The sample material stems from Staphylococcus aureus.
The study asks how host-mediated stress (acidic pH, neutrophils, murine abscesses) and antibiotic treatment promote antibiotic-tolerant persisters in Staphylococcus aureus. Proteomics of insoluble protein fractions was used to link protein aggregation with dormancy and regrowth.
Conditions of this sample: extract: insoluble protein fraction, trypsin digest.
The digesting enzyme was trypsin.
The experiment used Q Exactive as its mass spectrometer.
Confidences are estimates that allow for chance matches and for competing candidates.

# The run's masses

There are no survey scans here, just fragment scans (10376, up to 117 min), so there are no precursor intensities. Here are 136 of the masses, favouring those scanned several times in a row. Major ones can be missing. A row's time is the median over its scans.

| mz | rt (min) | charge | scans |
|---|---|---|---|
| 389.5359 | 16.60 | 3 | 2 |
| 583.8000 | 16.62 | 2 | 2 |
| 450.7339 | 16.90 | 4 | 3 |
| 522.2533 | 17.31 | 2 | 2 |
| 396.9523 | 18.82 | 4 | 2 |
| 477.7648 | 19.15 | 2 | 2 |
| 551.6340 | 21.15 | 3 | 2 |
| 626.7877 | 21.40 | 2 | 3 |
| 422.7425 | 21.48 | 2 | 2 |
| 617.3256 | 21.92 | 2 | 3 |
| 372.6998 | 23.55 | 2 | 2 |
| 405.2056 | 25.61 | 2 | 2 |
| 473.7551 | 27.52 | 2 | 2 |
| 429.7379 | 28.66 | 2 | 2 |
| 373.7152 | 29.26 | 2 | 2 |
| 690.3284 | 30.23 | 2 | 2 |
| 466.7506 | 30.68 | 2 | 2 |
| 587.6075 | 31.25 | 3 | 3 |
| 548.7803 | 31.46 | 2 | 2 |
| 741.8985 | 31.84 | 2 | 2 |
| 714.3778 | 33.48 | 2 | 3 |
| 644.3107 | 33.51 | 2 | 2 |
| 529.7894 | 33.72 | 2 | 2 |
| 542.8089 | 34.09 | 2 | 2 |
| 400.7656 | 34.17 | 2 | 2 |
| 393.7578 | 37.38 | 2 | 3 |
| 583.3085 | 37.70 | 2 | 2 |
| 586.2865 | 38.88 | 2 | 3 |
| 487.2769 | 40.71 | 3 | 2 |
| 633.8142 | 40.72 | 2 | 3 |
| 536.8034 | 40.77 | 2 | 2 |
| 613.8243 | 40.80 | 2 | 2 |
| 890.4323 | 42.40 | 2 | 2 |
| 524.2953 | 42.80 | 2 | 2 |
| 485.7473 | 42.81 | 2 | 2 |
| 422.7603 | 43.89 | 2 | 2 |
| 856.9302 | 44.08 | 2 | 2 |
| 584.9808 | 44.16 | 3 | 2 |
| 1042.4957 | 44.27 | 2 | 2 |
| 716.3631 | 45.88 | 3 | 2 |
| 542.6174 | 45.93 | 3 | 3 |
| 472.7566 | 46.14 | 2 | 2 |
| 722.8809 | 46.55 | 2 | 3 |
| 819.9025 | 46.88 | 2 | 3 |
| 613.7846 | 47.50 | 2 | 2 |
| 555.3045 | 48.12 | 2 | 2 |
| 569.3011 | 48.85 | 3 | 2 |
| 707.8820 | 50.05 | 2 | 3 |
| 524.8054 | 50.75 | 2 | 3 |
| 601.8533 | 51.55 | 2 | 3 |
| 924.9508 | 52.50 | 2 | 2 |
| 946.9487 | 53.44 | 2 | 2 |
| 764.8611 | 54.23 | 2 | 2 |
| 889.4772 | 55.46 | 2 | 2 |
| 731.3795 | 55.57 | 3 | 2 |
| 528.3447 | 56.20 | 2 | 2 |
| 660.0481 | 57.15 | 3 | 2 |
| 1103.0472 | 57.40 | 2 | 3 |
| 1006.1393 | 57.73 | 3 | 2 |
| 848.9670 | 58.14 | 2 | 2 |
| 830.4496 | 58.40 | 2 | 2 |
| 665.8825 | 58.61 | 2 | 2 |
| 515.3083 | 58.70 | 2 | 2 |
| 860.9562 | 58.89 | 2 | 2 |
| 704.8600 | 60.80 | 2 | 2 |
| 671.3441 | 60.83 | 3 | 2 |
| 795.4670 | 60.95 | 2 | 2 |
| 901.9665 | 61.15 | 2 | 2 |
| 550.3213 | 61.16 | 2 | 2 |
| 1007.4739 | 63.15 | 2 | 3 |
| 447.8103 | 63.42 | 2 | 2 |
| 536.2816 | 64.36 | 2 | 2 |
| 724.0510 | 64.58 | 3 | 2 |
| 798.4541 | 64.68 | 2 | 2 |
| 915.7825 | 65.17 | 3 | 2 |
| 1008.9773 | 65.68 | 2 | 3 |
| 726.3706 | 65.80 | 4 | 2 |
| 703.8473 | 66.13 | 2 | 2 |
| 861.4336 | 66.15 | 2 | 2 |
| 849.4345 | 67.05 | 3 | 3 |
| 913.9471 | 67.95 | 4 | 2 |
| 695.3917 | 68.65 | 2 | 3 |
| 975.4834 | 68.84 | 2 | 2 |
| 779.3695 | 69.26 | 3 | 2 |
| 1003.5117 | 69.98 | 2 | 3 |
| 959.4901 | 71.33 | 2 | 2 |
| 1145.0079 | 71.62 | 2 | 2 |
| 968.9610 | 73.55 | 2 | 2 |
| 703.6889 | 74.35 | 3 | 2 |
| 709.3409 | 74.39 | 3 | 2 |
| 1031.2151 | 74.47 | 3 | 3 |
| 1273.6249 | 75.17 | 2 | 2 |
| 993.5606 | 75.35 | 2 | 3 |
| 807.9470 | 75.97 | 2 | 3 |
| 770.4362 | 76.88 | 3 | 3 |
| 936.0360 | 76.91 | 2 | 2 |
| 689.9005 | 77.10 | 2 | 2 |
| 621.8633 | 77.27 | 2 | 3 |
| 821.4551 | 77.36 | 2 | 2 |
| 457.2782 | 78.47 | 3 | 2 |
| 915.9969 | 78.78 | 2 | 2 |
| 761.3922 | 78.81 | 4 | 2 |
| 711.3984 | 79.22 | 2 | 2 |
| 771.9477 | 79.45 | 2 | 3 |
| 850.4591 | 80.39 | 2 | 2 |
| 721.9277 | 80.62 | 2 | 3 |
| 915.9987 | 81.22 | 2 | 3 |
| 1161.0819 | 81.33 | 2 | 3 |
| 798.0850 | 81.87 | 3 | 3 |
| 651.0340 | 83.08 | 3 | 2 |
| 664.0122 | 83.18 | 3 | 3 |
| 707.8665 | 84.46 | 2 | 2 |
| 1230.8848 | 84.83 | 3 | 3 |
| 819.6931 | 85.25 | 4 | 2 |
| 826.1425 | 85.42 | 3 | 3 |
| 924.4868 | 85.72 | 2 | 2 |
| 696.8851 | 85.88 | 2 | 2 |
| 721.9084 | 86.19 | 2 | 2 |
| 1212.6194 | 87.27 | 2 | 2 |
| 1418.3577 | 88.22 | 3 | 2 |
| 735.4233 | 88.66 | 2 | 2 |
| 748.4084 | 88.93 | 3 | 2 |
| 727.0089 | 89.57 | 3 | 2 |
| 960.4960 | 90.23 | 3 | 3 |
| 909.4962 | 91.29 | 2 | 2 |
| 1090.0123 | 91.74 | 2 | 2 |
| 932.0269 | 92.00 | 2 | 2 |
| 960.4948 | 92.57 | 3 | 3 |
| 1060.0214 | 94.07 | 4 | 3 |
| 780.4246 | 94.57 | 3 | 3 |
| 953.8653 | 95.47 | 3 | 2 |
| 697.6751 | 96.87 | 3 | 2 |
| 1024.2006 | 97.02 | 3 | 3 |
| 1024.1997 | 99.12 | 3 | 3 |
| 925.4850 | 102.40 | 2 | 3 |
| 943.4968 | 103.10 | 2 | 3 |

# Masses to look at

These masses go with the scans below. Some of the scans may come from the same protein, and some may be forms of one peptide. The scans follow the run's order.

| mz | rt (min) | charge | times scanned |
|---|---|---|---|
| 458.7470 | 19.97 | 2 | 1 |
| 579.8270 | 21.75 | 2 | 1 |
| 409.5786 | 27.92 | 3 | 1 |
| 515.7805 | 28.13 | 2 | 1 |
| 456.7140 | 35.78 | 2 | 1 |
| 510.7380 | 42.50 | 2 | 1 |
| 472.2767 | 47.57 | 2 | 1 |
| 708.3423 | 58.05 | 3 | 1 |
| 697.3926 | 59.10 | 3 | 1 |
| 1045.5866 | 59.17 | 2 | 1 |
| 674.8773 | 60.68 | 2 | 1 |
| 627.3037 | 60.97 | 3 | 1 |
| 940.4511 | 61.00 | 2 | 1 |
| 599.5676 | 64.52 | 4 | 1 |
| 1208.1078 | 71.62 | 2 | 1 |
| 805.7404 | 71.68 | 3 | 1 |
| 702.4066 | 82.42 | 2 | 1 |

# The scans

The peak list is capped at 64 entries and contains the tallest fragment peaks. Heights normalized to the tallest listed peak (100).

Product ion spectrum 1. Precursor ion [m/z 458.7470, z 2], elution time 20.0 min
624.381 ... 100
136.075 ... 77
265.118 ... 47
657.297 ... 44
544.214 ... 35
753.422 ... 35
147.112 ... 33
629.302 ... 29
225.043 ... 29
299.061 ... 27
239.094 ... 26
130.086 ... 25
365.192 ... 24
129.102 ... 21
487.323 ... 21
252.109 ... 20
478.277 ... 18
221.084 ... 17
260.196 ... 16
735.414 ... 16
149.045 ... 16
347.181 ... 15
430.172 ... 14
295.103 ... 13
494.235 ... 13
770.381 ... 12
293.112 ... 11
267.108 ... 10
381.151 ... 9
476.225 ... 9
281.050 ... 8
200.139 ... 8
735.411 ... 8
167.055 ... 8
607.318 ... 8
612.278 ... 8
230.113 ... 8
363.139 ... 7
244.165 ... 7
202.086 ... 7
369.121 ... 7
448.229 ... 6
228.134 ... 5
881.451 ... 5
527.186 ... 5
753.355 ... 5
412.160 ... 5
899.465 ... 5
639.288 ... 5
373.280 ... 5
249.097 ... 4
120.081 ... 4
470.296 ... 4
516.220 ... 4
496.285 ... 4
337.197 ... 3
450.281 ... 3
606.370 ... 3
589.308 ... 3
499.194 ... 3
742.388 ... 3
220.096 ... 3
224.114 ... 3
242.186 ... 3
Labelled peaks: y(1) (147.112), y(2) (260.196), y(3) (373.280), y(4) (487.323), y(4)(2+) (244.165), y(5) (624.381), y(6) (753.422), b(2) (293.112), b(3) (430.172), b(4) (544.214), b(5) (657.297), b(6) (770.381), y(1)-18 (129.102), y(1)-17 (130.086), y(2)-18 (242.186), y(4)-17 (470.296), y(6)-18 (735.414), b(3)-18 (412.160), b(4)-17 (527.186), b(5)-18 (639.288), b(6)-17 (753.355), a(2) (265.118), a(4) (516.220), a(5) (629.302), a(6) (742.388), int NI-28 (200.139), int HN-28 (224.114), int NI (228.134), int EH-18 (249.097), int HN (252.109), int EH (267.108), int EHN-18 (363.139), int HNI (365.192), int EHN (381.151), int HNIL (478.277), int EHNI (494.235), immonium Y (136.075)
Possible identities:
1) YEHNILK - 99%

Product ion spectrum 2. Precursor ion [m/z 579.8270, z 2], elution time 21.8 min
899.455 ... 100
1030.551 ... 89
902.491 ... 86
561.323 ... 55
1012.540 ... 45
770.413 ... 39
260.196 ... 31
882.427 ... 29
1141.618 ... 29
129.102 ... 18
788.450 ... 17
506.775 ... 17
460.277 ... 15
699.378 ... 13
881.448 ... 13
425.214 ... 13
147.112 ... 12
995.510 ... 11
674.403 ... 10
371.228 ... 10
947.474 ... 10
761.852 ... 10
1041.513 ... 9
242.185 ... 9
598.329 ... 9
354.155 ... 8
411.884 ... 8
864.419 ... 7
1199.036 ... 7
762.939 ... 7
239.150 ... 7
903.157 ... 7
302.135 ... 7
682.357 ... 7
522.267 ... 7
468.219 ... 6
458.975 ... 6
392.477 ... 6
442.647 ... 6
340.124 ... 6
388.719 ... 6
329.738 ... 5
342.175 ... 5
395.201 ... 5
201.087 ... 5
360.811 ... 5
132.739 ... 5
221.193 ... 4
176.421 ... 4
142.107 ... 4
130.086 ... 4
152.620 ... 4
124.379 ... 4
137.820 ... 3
Labelled peaks: y(1) (147.112), y(2) (260.196), y(4) (460.277), y(5) (561.323), y(6) (674.403), y(7) (788.450), y(8) (902.491), y(9) (1030.551), b(5) (598.329), b(6) (699.378), b(7) (770.413), b(8) (899.455), b(9) (1012.540), b(9)(2+) (506.775), y(1)-18 (129.102), y(1)-17 (130.086), y(2)-18 (242.185), y(3)-18 (371.228), b(2)-18 (239.150), b(4)-17 (468.219), b(6)-17 (682.357), b(8)-18 (881.448), b(8)-17 (882.427), b(9)-17 (995.510), int AE (201.087), int TAE (302.135), int NNI (342.175)
Possible identities:
1) KQNNITAEIK - 99%

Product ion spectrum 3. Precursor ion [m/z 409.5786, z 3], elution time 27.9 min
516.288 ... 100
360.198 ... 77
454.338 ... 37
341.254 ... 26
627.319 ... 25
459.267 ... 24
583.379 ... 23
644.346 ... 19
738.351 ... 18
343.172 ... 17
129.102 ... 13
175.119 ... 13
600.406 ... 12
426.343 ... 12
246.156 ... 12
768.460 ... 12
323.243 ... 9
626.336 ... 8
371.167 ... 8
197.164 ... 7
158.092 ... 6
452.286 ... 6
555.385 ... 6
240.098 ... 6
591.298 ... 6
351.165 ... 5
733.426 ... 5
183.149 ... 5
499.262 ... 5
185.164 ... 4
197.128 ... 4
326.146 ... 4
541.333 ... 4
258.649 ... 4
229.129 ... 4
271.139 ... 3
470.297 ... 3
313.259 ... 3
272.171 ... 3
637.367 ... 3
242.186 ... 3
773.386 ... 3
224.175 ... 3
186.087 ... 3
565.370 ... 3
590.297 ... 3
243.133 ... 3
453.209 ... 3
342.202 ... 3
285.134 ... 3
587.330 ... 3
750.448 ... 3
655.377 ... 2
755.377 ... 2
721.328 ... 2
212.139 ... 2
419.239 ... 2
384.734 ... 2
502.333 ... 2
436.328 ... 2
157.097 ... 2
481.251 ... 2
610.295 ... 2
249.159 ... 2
Labelled peaks: y(1) (175.119), y(2) (246.156), y(3) (360.198), y(4) (459.267), y(5) (516.288), y(5)(2+) (258.649), y(6) (644.346), y(7) (773.386), b(2) (242.186), b(3) (341.254), b(4) (454.338), b(5) (583.379), b(7) (768.460), b(7)(2+) (384.734), y(1)-17 (158.092), y(2)-17 (229.129), y(3)-17 (343.172), y(5)-17 (499.262), y(6)-17 (627.319), y(7)-18 (755.377), b(2)-18 (224.175), b(3)-18 (323.243), b(4)-18 (436.328), b(5)-18 (565.370), b(7)-18 (750.448), a(3) (313.259), a(4) (426.343), a(5) (555.385), int GV-28 (129.102), int GV (157.097), int QG (186.087), int IE (243.133), int GVN (271.139), int VIE (342.202)
Possible identities:
1) KLVIEQGVNAR - 99%

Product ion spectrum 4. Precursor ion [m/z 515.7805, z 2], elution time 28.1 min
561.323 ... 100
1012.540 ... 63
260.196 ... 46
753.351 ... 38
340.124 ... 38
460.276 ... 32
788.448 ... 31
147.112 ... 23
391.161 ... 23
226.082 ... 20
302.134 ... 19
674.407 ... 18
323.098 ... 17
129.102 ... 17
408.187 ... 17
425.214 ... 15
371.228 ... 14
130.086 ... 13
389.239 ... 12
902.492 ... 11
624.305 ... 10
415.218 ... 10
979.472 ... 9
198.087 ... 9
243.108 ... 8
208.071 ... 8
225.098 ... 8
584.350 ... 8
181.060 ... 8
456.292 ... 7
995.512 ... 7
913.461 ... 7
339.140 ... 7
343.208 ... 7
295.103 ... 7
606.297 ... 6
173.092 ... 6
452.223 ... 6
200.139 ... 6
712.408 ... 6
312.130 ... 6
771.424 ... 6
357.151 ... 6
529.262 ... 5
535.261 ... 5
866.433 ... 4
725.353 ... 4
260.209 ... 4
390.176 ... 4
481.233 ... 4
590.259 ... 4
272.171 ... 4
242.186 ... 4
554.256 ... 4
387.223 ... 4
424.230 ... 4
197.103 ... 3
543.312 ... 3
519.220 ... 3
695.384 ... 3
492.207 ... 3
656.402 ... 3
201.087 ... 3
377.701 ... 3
Compared with scan 2, this peptide measures about 128.09 Da lighter. The peaks in common include scan 2's y(1), y(2), y(4), y(5), y(6), y(7) and y(8).
Labelled peaks: y(1) (147.112), y(2) (260.196), y(3) (389.239), y(4) (460.276), y(5) (561.323), y(6) (674.407), y(7) (788.448), y(8) (902.492), b(2) (243.108), b(3) (357.151), y(1)-18 (129.102), y(1)-17 (130.086), y(2)-18 (242.186), y(3)-18 (371.228), y(5)-18 (543.312), y(6)-18 (656.402), y(7)-17 (771.424), b(2)-18 (225.098), b(2)-17 (226.082), b(3)-18 (339.140), b(3)-17 (340.124), b(4)-18 (452.223), b(5)-17 (554.256), b(6)-18 (624.305), b(7)-18 (753.351), b(8)-18 (866.433), int TA (173.092), int AE (201.087), int TAE (302.134), int ITAE (415.218)
Possible identities:
1) QNNITAEIK - 99%

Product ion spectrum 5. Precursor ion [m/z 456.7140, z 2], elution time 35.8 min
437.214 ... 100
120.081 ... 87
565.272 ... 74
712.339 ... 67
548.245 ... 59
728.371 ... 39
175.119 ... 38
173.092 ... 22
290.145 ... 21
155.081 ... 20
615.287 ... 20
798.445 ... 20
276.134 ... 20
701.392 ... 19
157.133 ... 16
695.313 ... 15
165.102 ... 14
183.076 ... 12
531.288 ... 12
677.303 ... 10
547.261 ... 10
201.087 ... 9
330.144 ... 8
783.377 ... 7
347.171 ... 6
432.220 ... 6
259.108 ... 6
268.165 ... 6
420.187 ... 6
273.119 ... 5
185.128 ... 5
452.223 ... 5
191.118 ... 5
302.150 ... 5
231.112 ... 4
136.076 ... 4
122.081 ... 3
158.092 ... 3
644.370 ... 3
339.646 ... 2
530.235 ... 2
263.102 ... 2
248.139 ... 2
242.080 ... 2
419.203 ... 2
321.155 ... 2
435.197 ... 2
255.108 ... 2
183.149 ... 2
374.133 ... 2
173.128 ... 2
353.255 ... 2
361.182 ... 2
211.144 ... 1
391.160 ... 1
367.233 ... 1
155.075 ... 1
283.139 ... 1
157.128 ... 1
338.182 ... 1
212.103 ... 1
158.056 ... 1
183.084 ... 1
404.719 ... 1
Labelled peaks: y(1) (175.119), y(2) (290.145), y(3) (437.214), y(4) (565.272), y(4)(2+) (283.139), y(5) (712.339), y(6) (783.377), b(2) (201.087), y(1)-17 (158.092), y(2)-17 (273.119), y(3)-18 (419.203), y(3)-17 (420.187), y(4)-18 (547.261), y(4)-17 (548.245), y(5)-17 (695.313), b(2)-18 (183.076), b(3)-18 (330.144), a(2) (173.092), int FQ-28 (248.139), int FD (263.102), int FQ (276.134), int AFQ (347.171), int QFD (391.160), immonium F (120.081)
Possible identities:
1) EAFQFDR - 99%

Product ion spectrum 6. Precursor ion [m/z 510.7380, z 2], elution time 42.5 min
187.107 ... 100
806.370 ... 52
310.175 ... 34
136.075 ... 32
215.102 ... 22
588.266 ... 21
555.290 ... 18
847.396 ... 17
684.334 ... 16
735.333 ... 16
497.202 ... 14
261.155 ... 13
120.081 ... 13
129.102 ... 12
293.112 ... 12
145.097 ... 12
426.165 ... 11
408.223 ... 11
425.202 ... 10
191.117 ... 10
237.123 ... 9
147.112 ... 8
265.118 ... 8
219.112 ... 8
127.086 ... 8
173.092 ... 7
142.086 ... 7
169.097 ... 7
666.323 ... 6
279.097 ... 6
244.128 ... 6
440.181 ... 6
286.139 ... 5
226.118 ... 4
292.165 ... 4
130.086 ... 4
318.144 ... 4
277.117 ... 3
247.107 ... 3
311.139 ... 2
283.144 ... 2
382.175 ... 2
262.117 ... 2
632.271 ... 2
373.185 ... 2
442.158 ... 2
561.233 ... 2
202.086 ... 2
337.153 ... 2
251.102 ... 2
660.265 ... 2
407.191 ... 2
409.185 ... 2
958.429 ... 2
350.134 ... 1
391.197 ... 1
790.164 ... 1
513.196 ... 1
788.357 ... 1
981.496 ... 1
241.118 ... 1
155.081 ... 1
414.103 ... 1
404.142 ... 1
Labelled peaks: y(1) (147.112), y(2) (310.175), y(3) (425.202), y(4) (588.266), y(5) (735.333), y(6) (806.370), b(2) (215.102), b(3) (286.139), y(1)-18 (129.102), y(1)-17 (130.086), y(2)-18 (292.165), y(3)-18 (407.191), y(6)-18 (788.357), a(2) (187.107), int AF-28 (191.117), int AF (219.112), int YD-28 (251.102), int YD (279.097), int FY-28 (283.144), int FY (311.139), int AFY (382.175), int FYD (426.165), int YDY (442.158), int AFYD (497.202), immonium F (120.081), immonium Y (136.075)
Possible identities:
1) DVAFYDYK - 99%

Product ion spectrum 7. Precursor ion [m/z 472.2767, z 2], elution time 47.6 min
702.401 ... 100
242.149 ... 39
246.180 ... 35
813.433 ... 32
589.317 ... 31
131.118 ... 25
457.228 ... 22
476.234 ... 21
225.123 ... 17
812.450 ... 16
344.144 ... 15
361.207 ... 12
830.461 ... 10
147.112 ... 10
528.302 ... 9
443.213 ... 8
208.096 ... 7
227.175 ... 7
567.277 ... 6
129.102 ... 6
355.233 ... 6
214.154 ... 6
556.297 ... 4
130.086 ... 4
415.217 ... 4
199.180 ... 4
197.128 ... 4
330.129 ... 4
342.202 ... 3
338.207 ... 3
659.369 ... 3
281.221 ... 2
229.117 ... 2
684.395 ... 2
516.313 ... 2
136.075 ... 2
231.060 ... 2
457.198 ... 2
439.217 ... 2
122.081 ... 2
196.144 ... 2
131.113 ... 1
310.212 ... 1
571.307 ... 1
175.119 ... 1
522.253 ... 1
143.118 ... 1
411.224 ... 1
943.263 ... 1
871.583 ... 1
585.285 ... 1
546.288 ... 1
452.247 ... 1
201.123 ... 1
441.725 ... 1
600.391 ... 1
Labelled peaks: y(1) (147.112), y(2) (246.180), y(3) (361.207), y(4) (476.234), y(5) (589.317), y(6) (702.401), y(7) (830.461), b(2) (242.149), b(3) (355.233), y(1)-18 (129.102), y(1)-17 (130.086), y(5)-18 (571.307), y(6)-18 (684.395), y(7)-18 (812.450), y(7)-17 (813.433), b(2)-17 (225.123), b(3)-17 (338.207), a(2) (214.154), int LL-28 (199.180), int LD-28 (201.123), int LL (227.175), int LD (229.117), int DD (231.060), int DDV (330.129), int LLD (342.202), int LDD (344.144), int LDDV (443.213), int LLDD (457.228)
Possible identities:
1) LQLLDDVK - 99%

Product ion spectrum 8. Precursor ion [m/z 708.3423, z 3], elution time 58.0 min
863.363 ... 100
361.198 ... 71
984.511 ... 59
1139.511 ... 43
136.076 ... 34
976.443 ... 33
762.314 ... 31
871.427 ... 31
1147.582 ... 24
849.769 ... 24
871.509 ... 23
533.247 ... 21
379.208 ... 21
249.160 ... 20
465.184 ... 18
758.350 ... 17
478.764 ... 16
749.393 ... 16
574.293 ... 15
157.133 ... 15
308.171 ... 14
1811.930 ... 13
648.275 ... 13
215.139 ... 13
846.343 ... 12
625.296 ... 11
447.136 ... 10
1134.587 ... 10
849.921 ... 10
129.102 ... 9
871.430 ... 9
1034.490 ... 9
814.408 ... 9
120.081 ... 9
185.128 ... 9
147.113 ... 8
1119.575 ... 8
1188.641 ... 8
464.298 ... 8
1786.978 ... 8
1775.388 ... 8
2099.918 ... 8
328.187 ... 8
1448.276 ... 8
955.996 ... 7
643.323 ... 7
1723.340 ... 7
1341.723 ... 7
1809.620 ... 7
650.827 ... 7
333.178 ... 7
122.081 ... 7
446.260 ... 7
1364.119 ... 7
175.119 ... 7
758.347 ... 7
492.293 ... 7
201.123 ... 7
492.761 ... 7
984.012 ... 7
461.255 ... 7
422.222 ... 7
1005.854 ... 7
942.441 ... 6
Labelled peaks: y(1) (175.119), y(2) (361.198), y(4) (533.247), y(5) (648.275), y(6) (762.314), y(7) (863.363), y(8) (976.443), y(9) (1139.511), b(5) (643.323), b(6) (758.347), b(7) (871.430), b(8) (984.511), b(8)(2+) (492.761), b(9) (1147.582), b(9)(2+) (574.293), y(7)-17 (846.343), y(14)-18(2+) (849.921), a(9) (1119.575), int IT (215.139), int VDI (328.187), immonium Y (136.076)
Possible identities:
1) DKYHVDIIYITNDGDWR - 99%

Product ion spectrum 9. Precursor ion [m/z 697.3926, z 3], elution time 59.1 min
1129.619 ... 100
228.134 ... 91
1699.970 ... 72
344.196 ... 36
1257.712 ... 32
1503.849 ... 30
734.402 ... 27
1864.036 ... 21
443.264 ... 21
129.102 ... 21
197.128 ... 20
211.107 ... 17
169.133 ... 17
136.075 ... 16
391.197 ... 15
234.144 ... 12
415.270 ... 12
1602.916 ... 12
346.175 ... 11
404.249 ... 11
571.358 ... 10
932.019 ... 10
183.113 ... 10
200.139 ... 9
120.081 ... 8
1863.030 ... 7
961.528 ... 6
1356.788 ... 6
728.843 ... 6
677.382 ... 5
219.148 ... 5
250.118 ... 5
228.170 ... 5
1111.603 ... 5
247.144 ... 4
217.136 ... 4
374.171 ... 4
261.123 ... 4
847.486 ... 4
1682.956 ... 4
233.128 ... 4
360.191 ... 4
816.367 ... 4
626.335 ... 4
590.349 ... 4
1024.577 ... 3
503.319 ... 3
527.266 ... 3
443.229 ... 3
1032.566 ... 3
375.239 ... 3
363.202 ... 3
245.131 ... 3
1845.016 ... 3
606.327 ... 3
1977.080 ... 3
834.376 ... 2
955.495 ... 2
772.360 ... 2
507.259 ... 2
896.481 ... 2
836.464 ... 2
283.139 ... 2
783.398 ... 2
Labelled peaks: y(2) (234.144), y(4) (404.249), y(5) (503.319), y(6) (590.349), y(7) (677.382), y(8) (734.402), y(9) (847.486), y(10) (961.528), y(11) (1032.566), y(13) (1257.712), y(15) (1503.849), y(16) (1602.916), y(17) (1699.970), y(18) (1863.030), y(18)(2+) (932.019), y(19) (1977.080), b(2) (228.134), b(3) (391.197), y(1)-18 (129.102), y(12)-18 (1111.603), y(17)-17 (1682.956), y(18)-18 (1845.016), b(2)-17 (211.107), b(3)-17 (374.171), a(2) (200.139), a(3) (363.202), int PV-28 (169.133), int PV (197.128), int VF-28 (219.148), int VK (228.170), int YP-28 (233.128), int VF (247.144), int YP (261.123), int PAN (283.139), int PVF (344.196), int YPV (360.191), int FVK (375.239), int PVFV (443.264), int YPVF (507.259), int PVFVK (571.358), immonium F (120.081), immonium Y (136.075)
Possible identities:
1) LNYPVFVKPANLGSSVGISK - 99%

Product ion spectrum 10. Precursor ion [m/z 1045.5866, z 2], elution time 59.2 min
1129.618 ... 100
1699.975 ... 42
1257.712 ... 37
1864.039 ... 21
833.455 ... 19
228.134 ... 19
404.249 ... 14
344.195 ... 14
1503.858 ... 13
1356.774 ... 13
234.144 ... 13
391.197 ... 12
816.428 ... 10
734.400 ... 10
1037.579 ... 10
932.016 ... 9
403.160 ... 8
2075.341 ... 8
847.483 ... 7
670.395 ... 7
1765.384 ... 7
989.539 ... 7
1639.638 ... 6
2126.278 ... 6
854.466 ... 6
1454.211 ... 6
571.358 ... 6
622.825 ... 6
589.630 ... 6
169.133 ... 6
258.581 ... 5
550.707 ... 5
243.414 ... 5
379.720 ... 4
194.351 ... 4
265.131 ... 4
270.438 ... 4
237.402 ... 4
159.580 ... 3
The same neutral mass as scan 9, in a different charge state and at about the same time. Shared peaks include scan 9's b(3), y(2), y(4), y(9), y(13), y(15), y(17) and y(18)(2+).
Labelled peaks: y(2) (234.144), y(4) (404.249), y(9) (847.483), y(12) (1129.618), y(13) (1257.712), y(15) (1503.858), y(17) (1699.975), y(18)(2+) (932.016), b(2) (228.134), b(3) (391.197), b(7) (833.455), b(12) (1356.774), b(7)-17 (816.428), int PVF (344.195), int PVFVK (571.358)
Possible identities:
1) LNYPVFVKPANLGSSVGISK - 99%

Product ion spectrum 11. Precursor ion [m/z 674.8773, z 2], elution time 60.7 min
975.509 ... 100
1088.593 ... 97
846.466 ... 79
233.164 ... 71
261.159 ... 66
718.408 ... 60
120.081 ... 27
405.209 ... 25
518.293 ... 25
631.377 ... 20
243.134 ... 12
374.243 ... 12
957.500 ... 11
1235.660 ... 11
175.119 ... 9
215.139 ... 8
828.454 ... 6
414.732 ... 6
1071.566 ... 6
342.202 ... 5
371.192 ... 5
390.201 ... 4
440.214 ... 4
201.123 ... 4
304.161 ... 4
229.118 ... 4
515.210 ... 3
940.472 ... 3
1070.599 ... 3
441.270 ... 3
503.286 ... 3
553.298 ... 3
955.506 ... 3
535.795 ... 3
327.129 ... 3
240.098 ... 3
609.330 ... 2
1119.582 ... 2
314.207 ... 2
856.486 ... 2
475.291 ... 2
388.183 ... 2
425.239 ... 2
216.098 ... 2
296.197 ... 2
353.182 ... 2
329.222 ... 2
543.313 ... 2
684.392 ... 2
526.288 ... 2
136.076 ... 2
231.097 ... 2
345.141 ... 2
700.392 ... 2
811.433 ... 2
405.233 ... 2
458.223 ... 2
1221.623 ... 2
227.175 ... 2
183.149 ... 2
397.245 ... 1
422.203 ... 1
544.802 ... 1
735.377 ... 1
Labelled peaks: y(1) (175.119), y(2) (304.161), y(3) (405.209), y(4) (518.293), y(5) (631.377), y(6) (718.408), y(7) (846.466), y(8) (975.509), y(9) (1088.593), y(9)(2+) (544.802), y(10) (1235.660), b(2) (261.159), b(3) (374.243), b(4) (503.286), y(3)-17 (388.183), y(6)-18 (700.392), y(7)-18 (828.454), y(7)-18(2+) (414.732), y(8)-18 (957.500), y(9)-17 (1071.566), y(9)-18(2+) (535.795), y(10)-18(2+) (609.330), a(2) (233.164), a(4) (475.291), int SL (201.123), int IT (215.139), int QS (216.098), int LI (227.175), int TE (231.097), int LE (243.134), int SLI-18 (296.197), int SLI (314.207), int EQS-18 (327.129), int EQS (345.141), int LEQ-18 (353.182), int LEQ (371.192), int FLE (390.201), int LEQS (458.223), immonium F (120.081)
Possible identities:
1) LFLEQSLITER - 99%

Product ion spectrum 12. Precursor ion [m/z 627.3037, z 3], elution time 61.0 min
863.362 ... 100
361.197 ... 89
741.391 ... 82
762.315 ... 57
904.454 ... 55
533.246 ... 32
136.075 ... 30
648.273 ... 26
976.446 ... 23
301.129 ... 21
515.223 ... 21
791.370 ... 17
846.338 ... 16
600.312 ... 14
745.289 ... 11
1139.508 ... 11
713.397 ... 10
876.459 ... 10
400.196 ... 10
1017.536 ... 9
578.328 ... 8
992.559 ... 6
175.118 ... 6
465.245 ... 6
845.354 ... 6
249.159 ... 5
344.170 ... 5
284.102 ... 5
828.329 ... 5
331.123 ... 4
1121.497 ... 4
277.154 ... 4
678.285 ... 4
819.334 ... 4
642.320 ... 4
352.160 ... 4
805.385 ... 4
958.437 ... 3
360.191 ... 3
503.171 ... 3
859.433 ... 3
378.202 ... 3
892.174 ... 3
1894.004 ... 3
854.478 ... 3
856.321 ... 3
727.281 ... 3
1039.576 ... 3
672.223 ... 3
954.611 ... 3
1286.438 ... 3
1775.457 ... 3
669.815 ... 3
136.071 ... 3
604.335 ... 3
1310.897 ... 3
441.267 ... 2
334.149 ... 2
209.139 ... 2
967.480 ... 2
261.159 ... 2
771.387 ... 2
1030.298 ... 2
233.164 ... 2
Against scan 8, this peptide measures about 243.12 Da lighter. Recurring here: that scan's y(1), y(2), y(4), y(5), y(6), y(7), y(8) and y(9). Shifted by that mass: that scan's b(5) to 400.196 (b(3) here), b(6) to 515.223 (b(4) here), b(8) to 741.391 (b(6) here), b(9) to 904.454 (b(7) here).
Labelled peaks: y(1) (175.118), y(2) (361.197), y(4) (533.246), y(5) (648.273), y(6) (762.315), y(7) (863.362), y(8) (976.446), y(9) (1139.508), b(2) (301.129), b(3) (400.196), b(4) (515.223), b(6) (741.391), b(7) (904.454), b(8) (1017.536), y(2)-17 (344.170), y(6)-17 (745.289), y(7)-18 (845.354), y(7)-17 (846.338), y(8)-18 (958.437), y(9)-18 (1121.497), a(6) (713.397), a(7) (876.459), int IY-28 (249.159), int IY (277.154), int TND (331.123), int HVD (352.160), int YIT-18 (360.191), int YIT (378.202), int VDII (441.267), int HVDI (465.245), immonium Y (136.075)
Possible identities:
1) YHVDIIYITNDGDWR - 99%

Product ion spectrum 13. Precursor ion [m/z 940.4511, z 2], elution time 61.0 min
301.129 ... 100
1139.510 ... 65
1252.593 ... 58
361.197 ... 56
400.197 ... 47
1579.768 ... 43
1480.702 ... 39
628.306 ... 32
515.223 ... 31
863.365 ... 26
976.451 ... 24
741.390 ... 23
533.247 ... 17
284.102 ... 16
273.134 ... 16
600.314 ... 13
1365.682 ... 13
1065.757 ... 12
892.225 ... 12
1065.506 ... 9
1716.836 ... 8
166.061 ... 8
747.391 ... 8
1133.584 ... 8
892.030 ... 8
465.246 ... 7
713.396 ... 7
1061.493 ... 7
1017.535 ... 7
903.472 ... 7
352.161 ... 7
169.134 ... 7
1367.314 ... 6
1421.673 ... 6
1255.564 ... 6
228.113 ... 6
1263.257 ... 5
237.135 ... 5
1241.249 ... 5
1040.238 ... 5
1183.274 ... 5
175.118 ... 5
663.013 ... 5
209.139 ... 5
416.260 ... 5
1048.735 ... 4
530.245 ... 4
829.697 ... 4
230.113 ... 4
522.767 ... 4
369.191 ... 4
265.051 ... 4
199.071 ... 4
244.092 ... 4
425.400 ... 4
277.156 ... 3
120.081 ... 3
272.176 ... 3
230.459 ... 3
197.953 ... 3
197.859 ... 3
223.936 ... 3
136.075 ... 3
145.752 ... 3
Same neutral mass as scan 12, in a different charge state and at about the same time. The peaks in common include that scan's b(6), b(8), y(1), y(2), y(4), y(7), y(8) and y(9).
Labelled peaks: y(1) (175.118), y(2) (361.197), y(4) (533.247), y(7) (863.365), y(8) (976.451), y(9) (1139.510), y(10) (1252.593), y(11) (1365.682), y(12) (1480.702), y(13) (1579.768), y(14) (1716.836), b(2) (301.129), b(3) (400.197), b(4) (515.223), b(5) (628.306), b(6) (741.390), b(8) (1017.535), a(2) (273.134), a(5) (600.314), a(6) (713.396), int HV-28 (209.139), int HV (237.135), int IY (277.156), int HVD (352.161), int HVDI (465.246), immonium Y (136.075)
Possible identities:
1) YHVDIIYITNDGDWR - 99%

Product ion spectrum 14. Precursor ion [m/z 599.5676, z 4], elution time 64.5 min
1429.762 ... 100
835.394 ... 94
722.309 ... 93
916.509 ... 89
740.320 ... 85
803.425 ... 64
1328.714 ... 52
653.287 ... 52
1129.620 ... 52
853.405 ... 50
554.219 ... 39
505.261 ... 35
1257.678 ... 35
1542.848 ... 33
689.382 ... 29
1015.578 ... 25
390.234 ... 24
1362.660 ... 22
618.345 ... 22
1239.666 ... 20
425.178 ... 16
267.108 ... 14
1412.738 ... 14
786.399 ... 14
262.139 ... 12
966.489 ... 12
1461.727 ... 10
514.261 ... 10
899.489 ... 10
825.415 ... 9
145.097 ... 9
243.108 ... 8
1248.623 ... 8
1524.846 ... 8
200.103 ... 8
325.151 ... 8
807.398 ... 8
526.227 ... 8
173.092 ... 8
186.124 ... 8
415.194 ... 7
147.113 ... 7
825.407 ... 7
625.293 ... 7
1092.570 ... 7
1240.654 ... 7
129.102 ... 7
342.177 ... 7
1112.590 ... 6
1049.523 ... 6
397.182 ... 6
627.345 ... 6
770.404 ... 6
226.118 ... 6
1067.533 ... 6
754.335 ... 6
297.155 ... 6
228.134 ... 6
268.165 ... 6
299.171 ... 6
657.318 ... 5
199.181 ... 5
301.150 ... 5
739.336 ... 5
Labelled peaks: y(1) (147.113), y(2) (262.139), y(3) (390.234), y(4) (505.261), y(5) (618.345), y(6) (689.382), y(7) (803.425), y(8) (916.509), y(9) (1015.578), y(10) (1129.620), y(11) (1257.678), y(12) (1328.714), y(13) (1429.762), y(14) (1542.848), b(4) (425.178), b(5) (554.219), b(6) (653.287), b(7) (740.320), b(8) (853.405), b(9) (966.489), b(10) (1067.533), y(1)-18 (129.102), y(7)-17 (786.399), y(8)-17 (899.489), y(10)-17 (1112.590), y(11)-18 (1239.666), y(11)-17 (1240.654), y(13)-17 (1412.738), y(14)-18 (1524.846), b(7)-18 (722.309), b(8)-18 (835.394), b(10)-18 (1049.523), b(12)-18 (1248.623), b(13)-18 (1362.660), b(14)-18 (1461.727), a(4) (397.182), a(5) (526.227), a(6) (625.293), a(8) (825.407), int TA-28 (145.097), int TA (173.092), int AQ (200.103), int LN (228.134), int QN (243.108), int EH (267.108), int LNA (299.171), int TAQ (301.150), int QNV (342.177), int TAQN (415.194)
Possible identities:
1) SAEHEVSILTAQNVLNAIDKDK - 99%

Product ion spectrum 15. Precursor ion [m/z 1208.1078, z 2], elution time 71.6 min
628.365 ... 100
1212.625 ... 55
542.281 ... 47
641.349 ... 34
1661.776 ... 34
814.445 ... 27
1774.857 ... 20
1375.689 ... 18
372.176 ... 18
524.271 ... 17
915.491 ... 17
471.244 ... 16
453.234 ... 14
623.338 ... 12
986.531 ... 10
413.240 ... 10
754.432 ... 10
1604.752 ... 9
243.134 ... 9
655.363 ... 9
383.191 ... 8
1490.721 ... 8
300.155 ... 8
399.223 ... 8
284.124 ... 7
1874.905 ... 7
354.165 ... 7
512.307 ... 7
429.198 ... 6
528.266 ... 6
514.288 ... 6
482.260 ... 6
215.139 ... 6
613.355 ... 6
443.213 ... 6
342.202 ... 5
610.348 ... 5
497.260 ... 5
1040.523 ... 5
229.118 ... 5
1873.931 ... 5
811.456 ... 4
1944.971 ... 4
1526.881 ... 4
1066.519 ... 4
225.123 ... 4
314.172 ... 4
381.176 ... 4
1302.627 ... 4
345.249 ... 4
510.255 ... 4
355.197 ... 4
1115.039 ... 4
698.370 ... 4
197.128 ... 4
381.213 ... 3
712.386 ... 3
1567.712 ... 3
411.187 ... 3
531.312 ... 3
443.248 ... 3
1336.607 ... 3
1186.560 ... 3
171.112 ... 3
Labelled peaks: y(3) (345.249), y(5) (531.312), y(6) (628.365), y(7) (814.445), y(8) (915.491), y(9) (986.531), y(11) (1212.625), y(12) (1375.689), y(13) (1490.721), y(14) (1604.752), y(15) (1661.776), y(16) (1774.857), y(17) (1873.931), y(18) (1944.971), b(2) (243.134), b(3) (372.176), b(4) (471.244), b(5) (542.281), b(6) (641.349), b(7) (754.432), b(8) (811.456), b(10) (1040.523), y(5)-17 (514.288), b(2)-18 (225.123), b(3)-18 (354.165), b(4)-18 (453.234), b(5)-18 (524.271), b(6)-18 (623.338), b(11)-17 (1186.560), a(2) (215.139), a(4) (443.248), a(6) (613.355), int VA (171.112), int EV (229.118), int PGE (284.124), int EVA (300.155), int IEV (342.202), int PGEV (383.191), int EVAV (399.223), int IEVA (413.240), int PGEVV (482.260)
Possible identities:
1) EIEVAVLGNDYPEATWPGEVVK - 99%

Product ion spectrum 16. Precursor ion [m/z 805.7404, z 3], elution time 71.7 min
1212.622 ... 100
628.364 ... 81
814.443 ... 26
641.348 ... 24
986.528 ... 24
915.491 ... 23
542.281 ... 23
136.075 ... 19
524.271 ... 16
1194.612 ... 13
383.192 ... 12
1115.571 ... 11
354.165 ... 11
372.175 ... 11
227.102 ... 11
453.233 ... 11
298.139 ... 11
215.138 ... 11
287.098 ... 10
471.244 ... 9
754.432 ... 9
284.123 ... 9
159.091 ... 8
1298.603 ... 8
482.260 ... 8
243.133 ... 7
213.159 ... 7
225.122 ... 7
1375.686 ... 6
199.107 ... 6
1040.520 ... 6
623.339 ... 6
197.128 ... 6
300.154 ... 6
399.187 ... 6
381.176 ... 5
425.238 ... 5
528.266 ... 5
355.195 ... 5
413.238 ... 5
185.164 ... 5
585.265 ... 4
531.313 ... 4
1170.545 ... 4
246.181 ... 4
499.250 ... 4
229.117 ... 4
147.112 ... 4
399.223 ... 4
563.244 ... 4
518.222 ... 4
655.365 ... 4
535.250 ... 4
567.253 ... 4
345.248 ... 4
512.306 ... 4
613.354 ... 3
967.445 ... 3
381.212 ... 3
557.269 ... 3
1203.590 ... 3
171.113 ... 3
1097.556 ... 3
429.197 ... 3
The same neutral mass as scan 15, at another charge and at about the same time. Shared peaks include scan 15's y(3), y(5), y(6), y(7), y(8), y(9), y(11) and y(12).
Labelled peaks: y(1) (147.112), y(2) (246.181), y(3) (345.248), y(5) (531.313), y(6) (628.364), y(7) (814.443), y(8) (915.491), y(9) (986.528), y(10) (1115.571), y(11) (1212.622), y(12) (1375.686), b(2) (243.133), b(3) (372.175), b(4) (471.244), b(5) (542.281), b(6) (641.348), b(7) (754.432), b(10) (1040.520), b(11) (1203.590), y(10)-18 (1097.556), y(11)-18 (1194.612), b(2)-18 (225.122), b(3)-18 (354.165), b(4)-18 (453.233), b(5)-18 (524.271), b(6)-18 (623.339), a(2) (215.138), a(6) (613.354), int VA (171.113), int VL-28 (185.164), int PE-28 (199.107), int VL (213.159), int PE (227.102), int EV (229.117), int PGE (284.123), int GND (287.098), int PEA (298.139), int EVA (300.154), int PGEV (383.192), int PEAT (399.187), int EVAV (399.223), int IEVA (413.238), int PGEVV (482.260), int PEATW (585.265), immonium Y (136.075), immonium W (159.091)
Possible identities:
1) EIEVAVLGNDYPEATWPGEVVK - 99%

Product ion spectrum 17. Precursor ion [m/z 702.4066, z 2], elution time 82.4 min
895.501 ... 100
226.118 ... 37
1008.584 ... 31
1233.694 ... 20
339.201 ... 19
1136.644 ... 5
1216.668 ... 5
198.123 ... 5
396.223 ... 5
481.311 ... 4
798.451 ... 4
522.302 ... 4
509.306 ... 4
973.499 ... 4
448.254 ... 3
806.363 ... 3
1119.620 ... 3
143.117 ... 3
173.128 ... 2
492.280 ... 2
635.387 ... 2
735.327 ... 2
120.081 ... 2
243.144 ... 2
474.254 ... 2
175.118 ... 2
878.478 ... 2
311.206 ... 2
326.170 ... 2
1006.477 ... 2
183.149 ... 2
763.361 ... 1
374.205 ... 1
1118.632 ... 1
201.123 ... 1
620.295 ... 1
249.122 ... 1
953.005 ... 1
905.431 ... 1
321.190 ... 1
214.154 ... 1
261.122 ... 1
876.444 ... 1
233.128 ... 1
Labelled peaks: y(1) (175.118), y(4) (522.302), y(5) (635.387), y(6) (798.451), y(7) (895.501), y(7)(2+) (448.254), y(8) (1008.584), y(9) (1136.644), y(10) (1233.694), b(4) (396.223), b(5) (509.306), y(7)-17 (878.478), y(9)-18 (1118.632), y(9)-17 (1119.620), y(10)-17 (1216.668), b(5)-17 (492.280), a(2) (143.117), a(5) (481.311), int IS-28 (173.128), int PQ-28 (198.123), int IS (201.123), int PQ (226.118), int PY-28 (233.128), int PY (261.122), int LPQ (339.201), int LPY (374.205), immonium F (120.081)
Possible identities:
1) GLPQLPYISFLR - 99%

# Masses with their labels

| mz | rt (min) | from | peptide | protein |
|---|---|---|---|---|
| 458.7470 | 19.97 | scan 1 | YEHNILK | ddl |
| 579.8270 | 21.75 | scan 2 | KQNNITAEIK | ddl |
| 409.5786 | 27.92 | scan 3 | KLVIEQGVNAR | ddl |
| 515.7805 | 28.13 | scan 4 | QNNITAEIK | ddl |
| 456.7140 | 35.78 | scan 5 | EAFQFDR | ddl |
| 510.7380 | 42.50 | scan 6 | DVAFYDYK | ddl |
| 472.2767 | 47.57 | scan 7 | LQLLDDVK | GTPases (Dynamin-related) (A0A7I8NK77) |
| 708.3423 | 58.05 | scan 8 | DKYHVDIIYITNDGDWR | ddl |
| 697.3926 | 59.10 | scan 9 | LNYPVFVKPANLGSSVGISK | ddl |
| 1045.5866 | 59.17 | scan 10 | LNYPVFVKPANLGSSVGISK | ddl |
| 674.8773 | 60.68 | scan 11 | LFLEQSLITER | GTPases (Dynamin-related) (A0A7I8NK77) |
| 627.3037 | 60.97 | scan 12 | YHVDIIYITNDGDWR | ddl |
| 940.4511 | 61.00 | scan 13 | YHVDIIYITNDGDWR | ddl |
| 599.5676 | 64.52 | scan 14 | SAEHEVSILTAQNVLNAIDKDK | ddl |
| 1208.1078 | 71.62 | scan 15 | EIEVAVLGNDYPEATWPGEVVK | ddl |
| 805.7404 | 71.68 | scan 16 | EIEVAVLGNDYPEATWPGEVVK | ddl |
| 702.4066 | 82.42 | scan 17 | GLPQLPYISFLR | ddl |

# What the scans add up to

- Scans 1, 2, 3, 4, 5, 6, 8, 9, 10, 12, 13, 14, 15, 16 and 17: 12 peptides of D-alanine--D-alanine ligase (ddl, P63891). These scans cover residues 14-60, 141-152, 158-164, 170-189 and 202-249 of its 356 residues.
- Scans 7 and 11: 2 peptides of GTPases (Dynamin-related) (SAMEA70245418_01047, A0A7I8NK77). These scans cover residues 973-980 and 1012-1022 of its 1171 residues.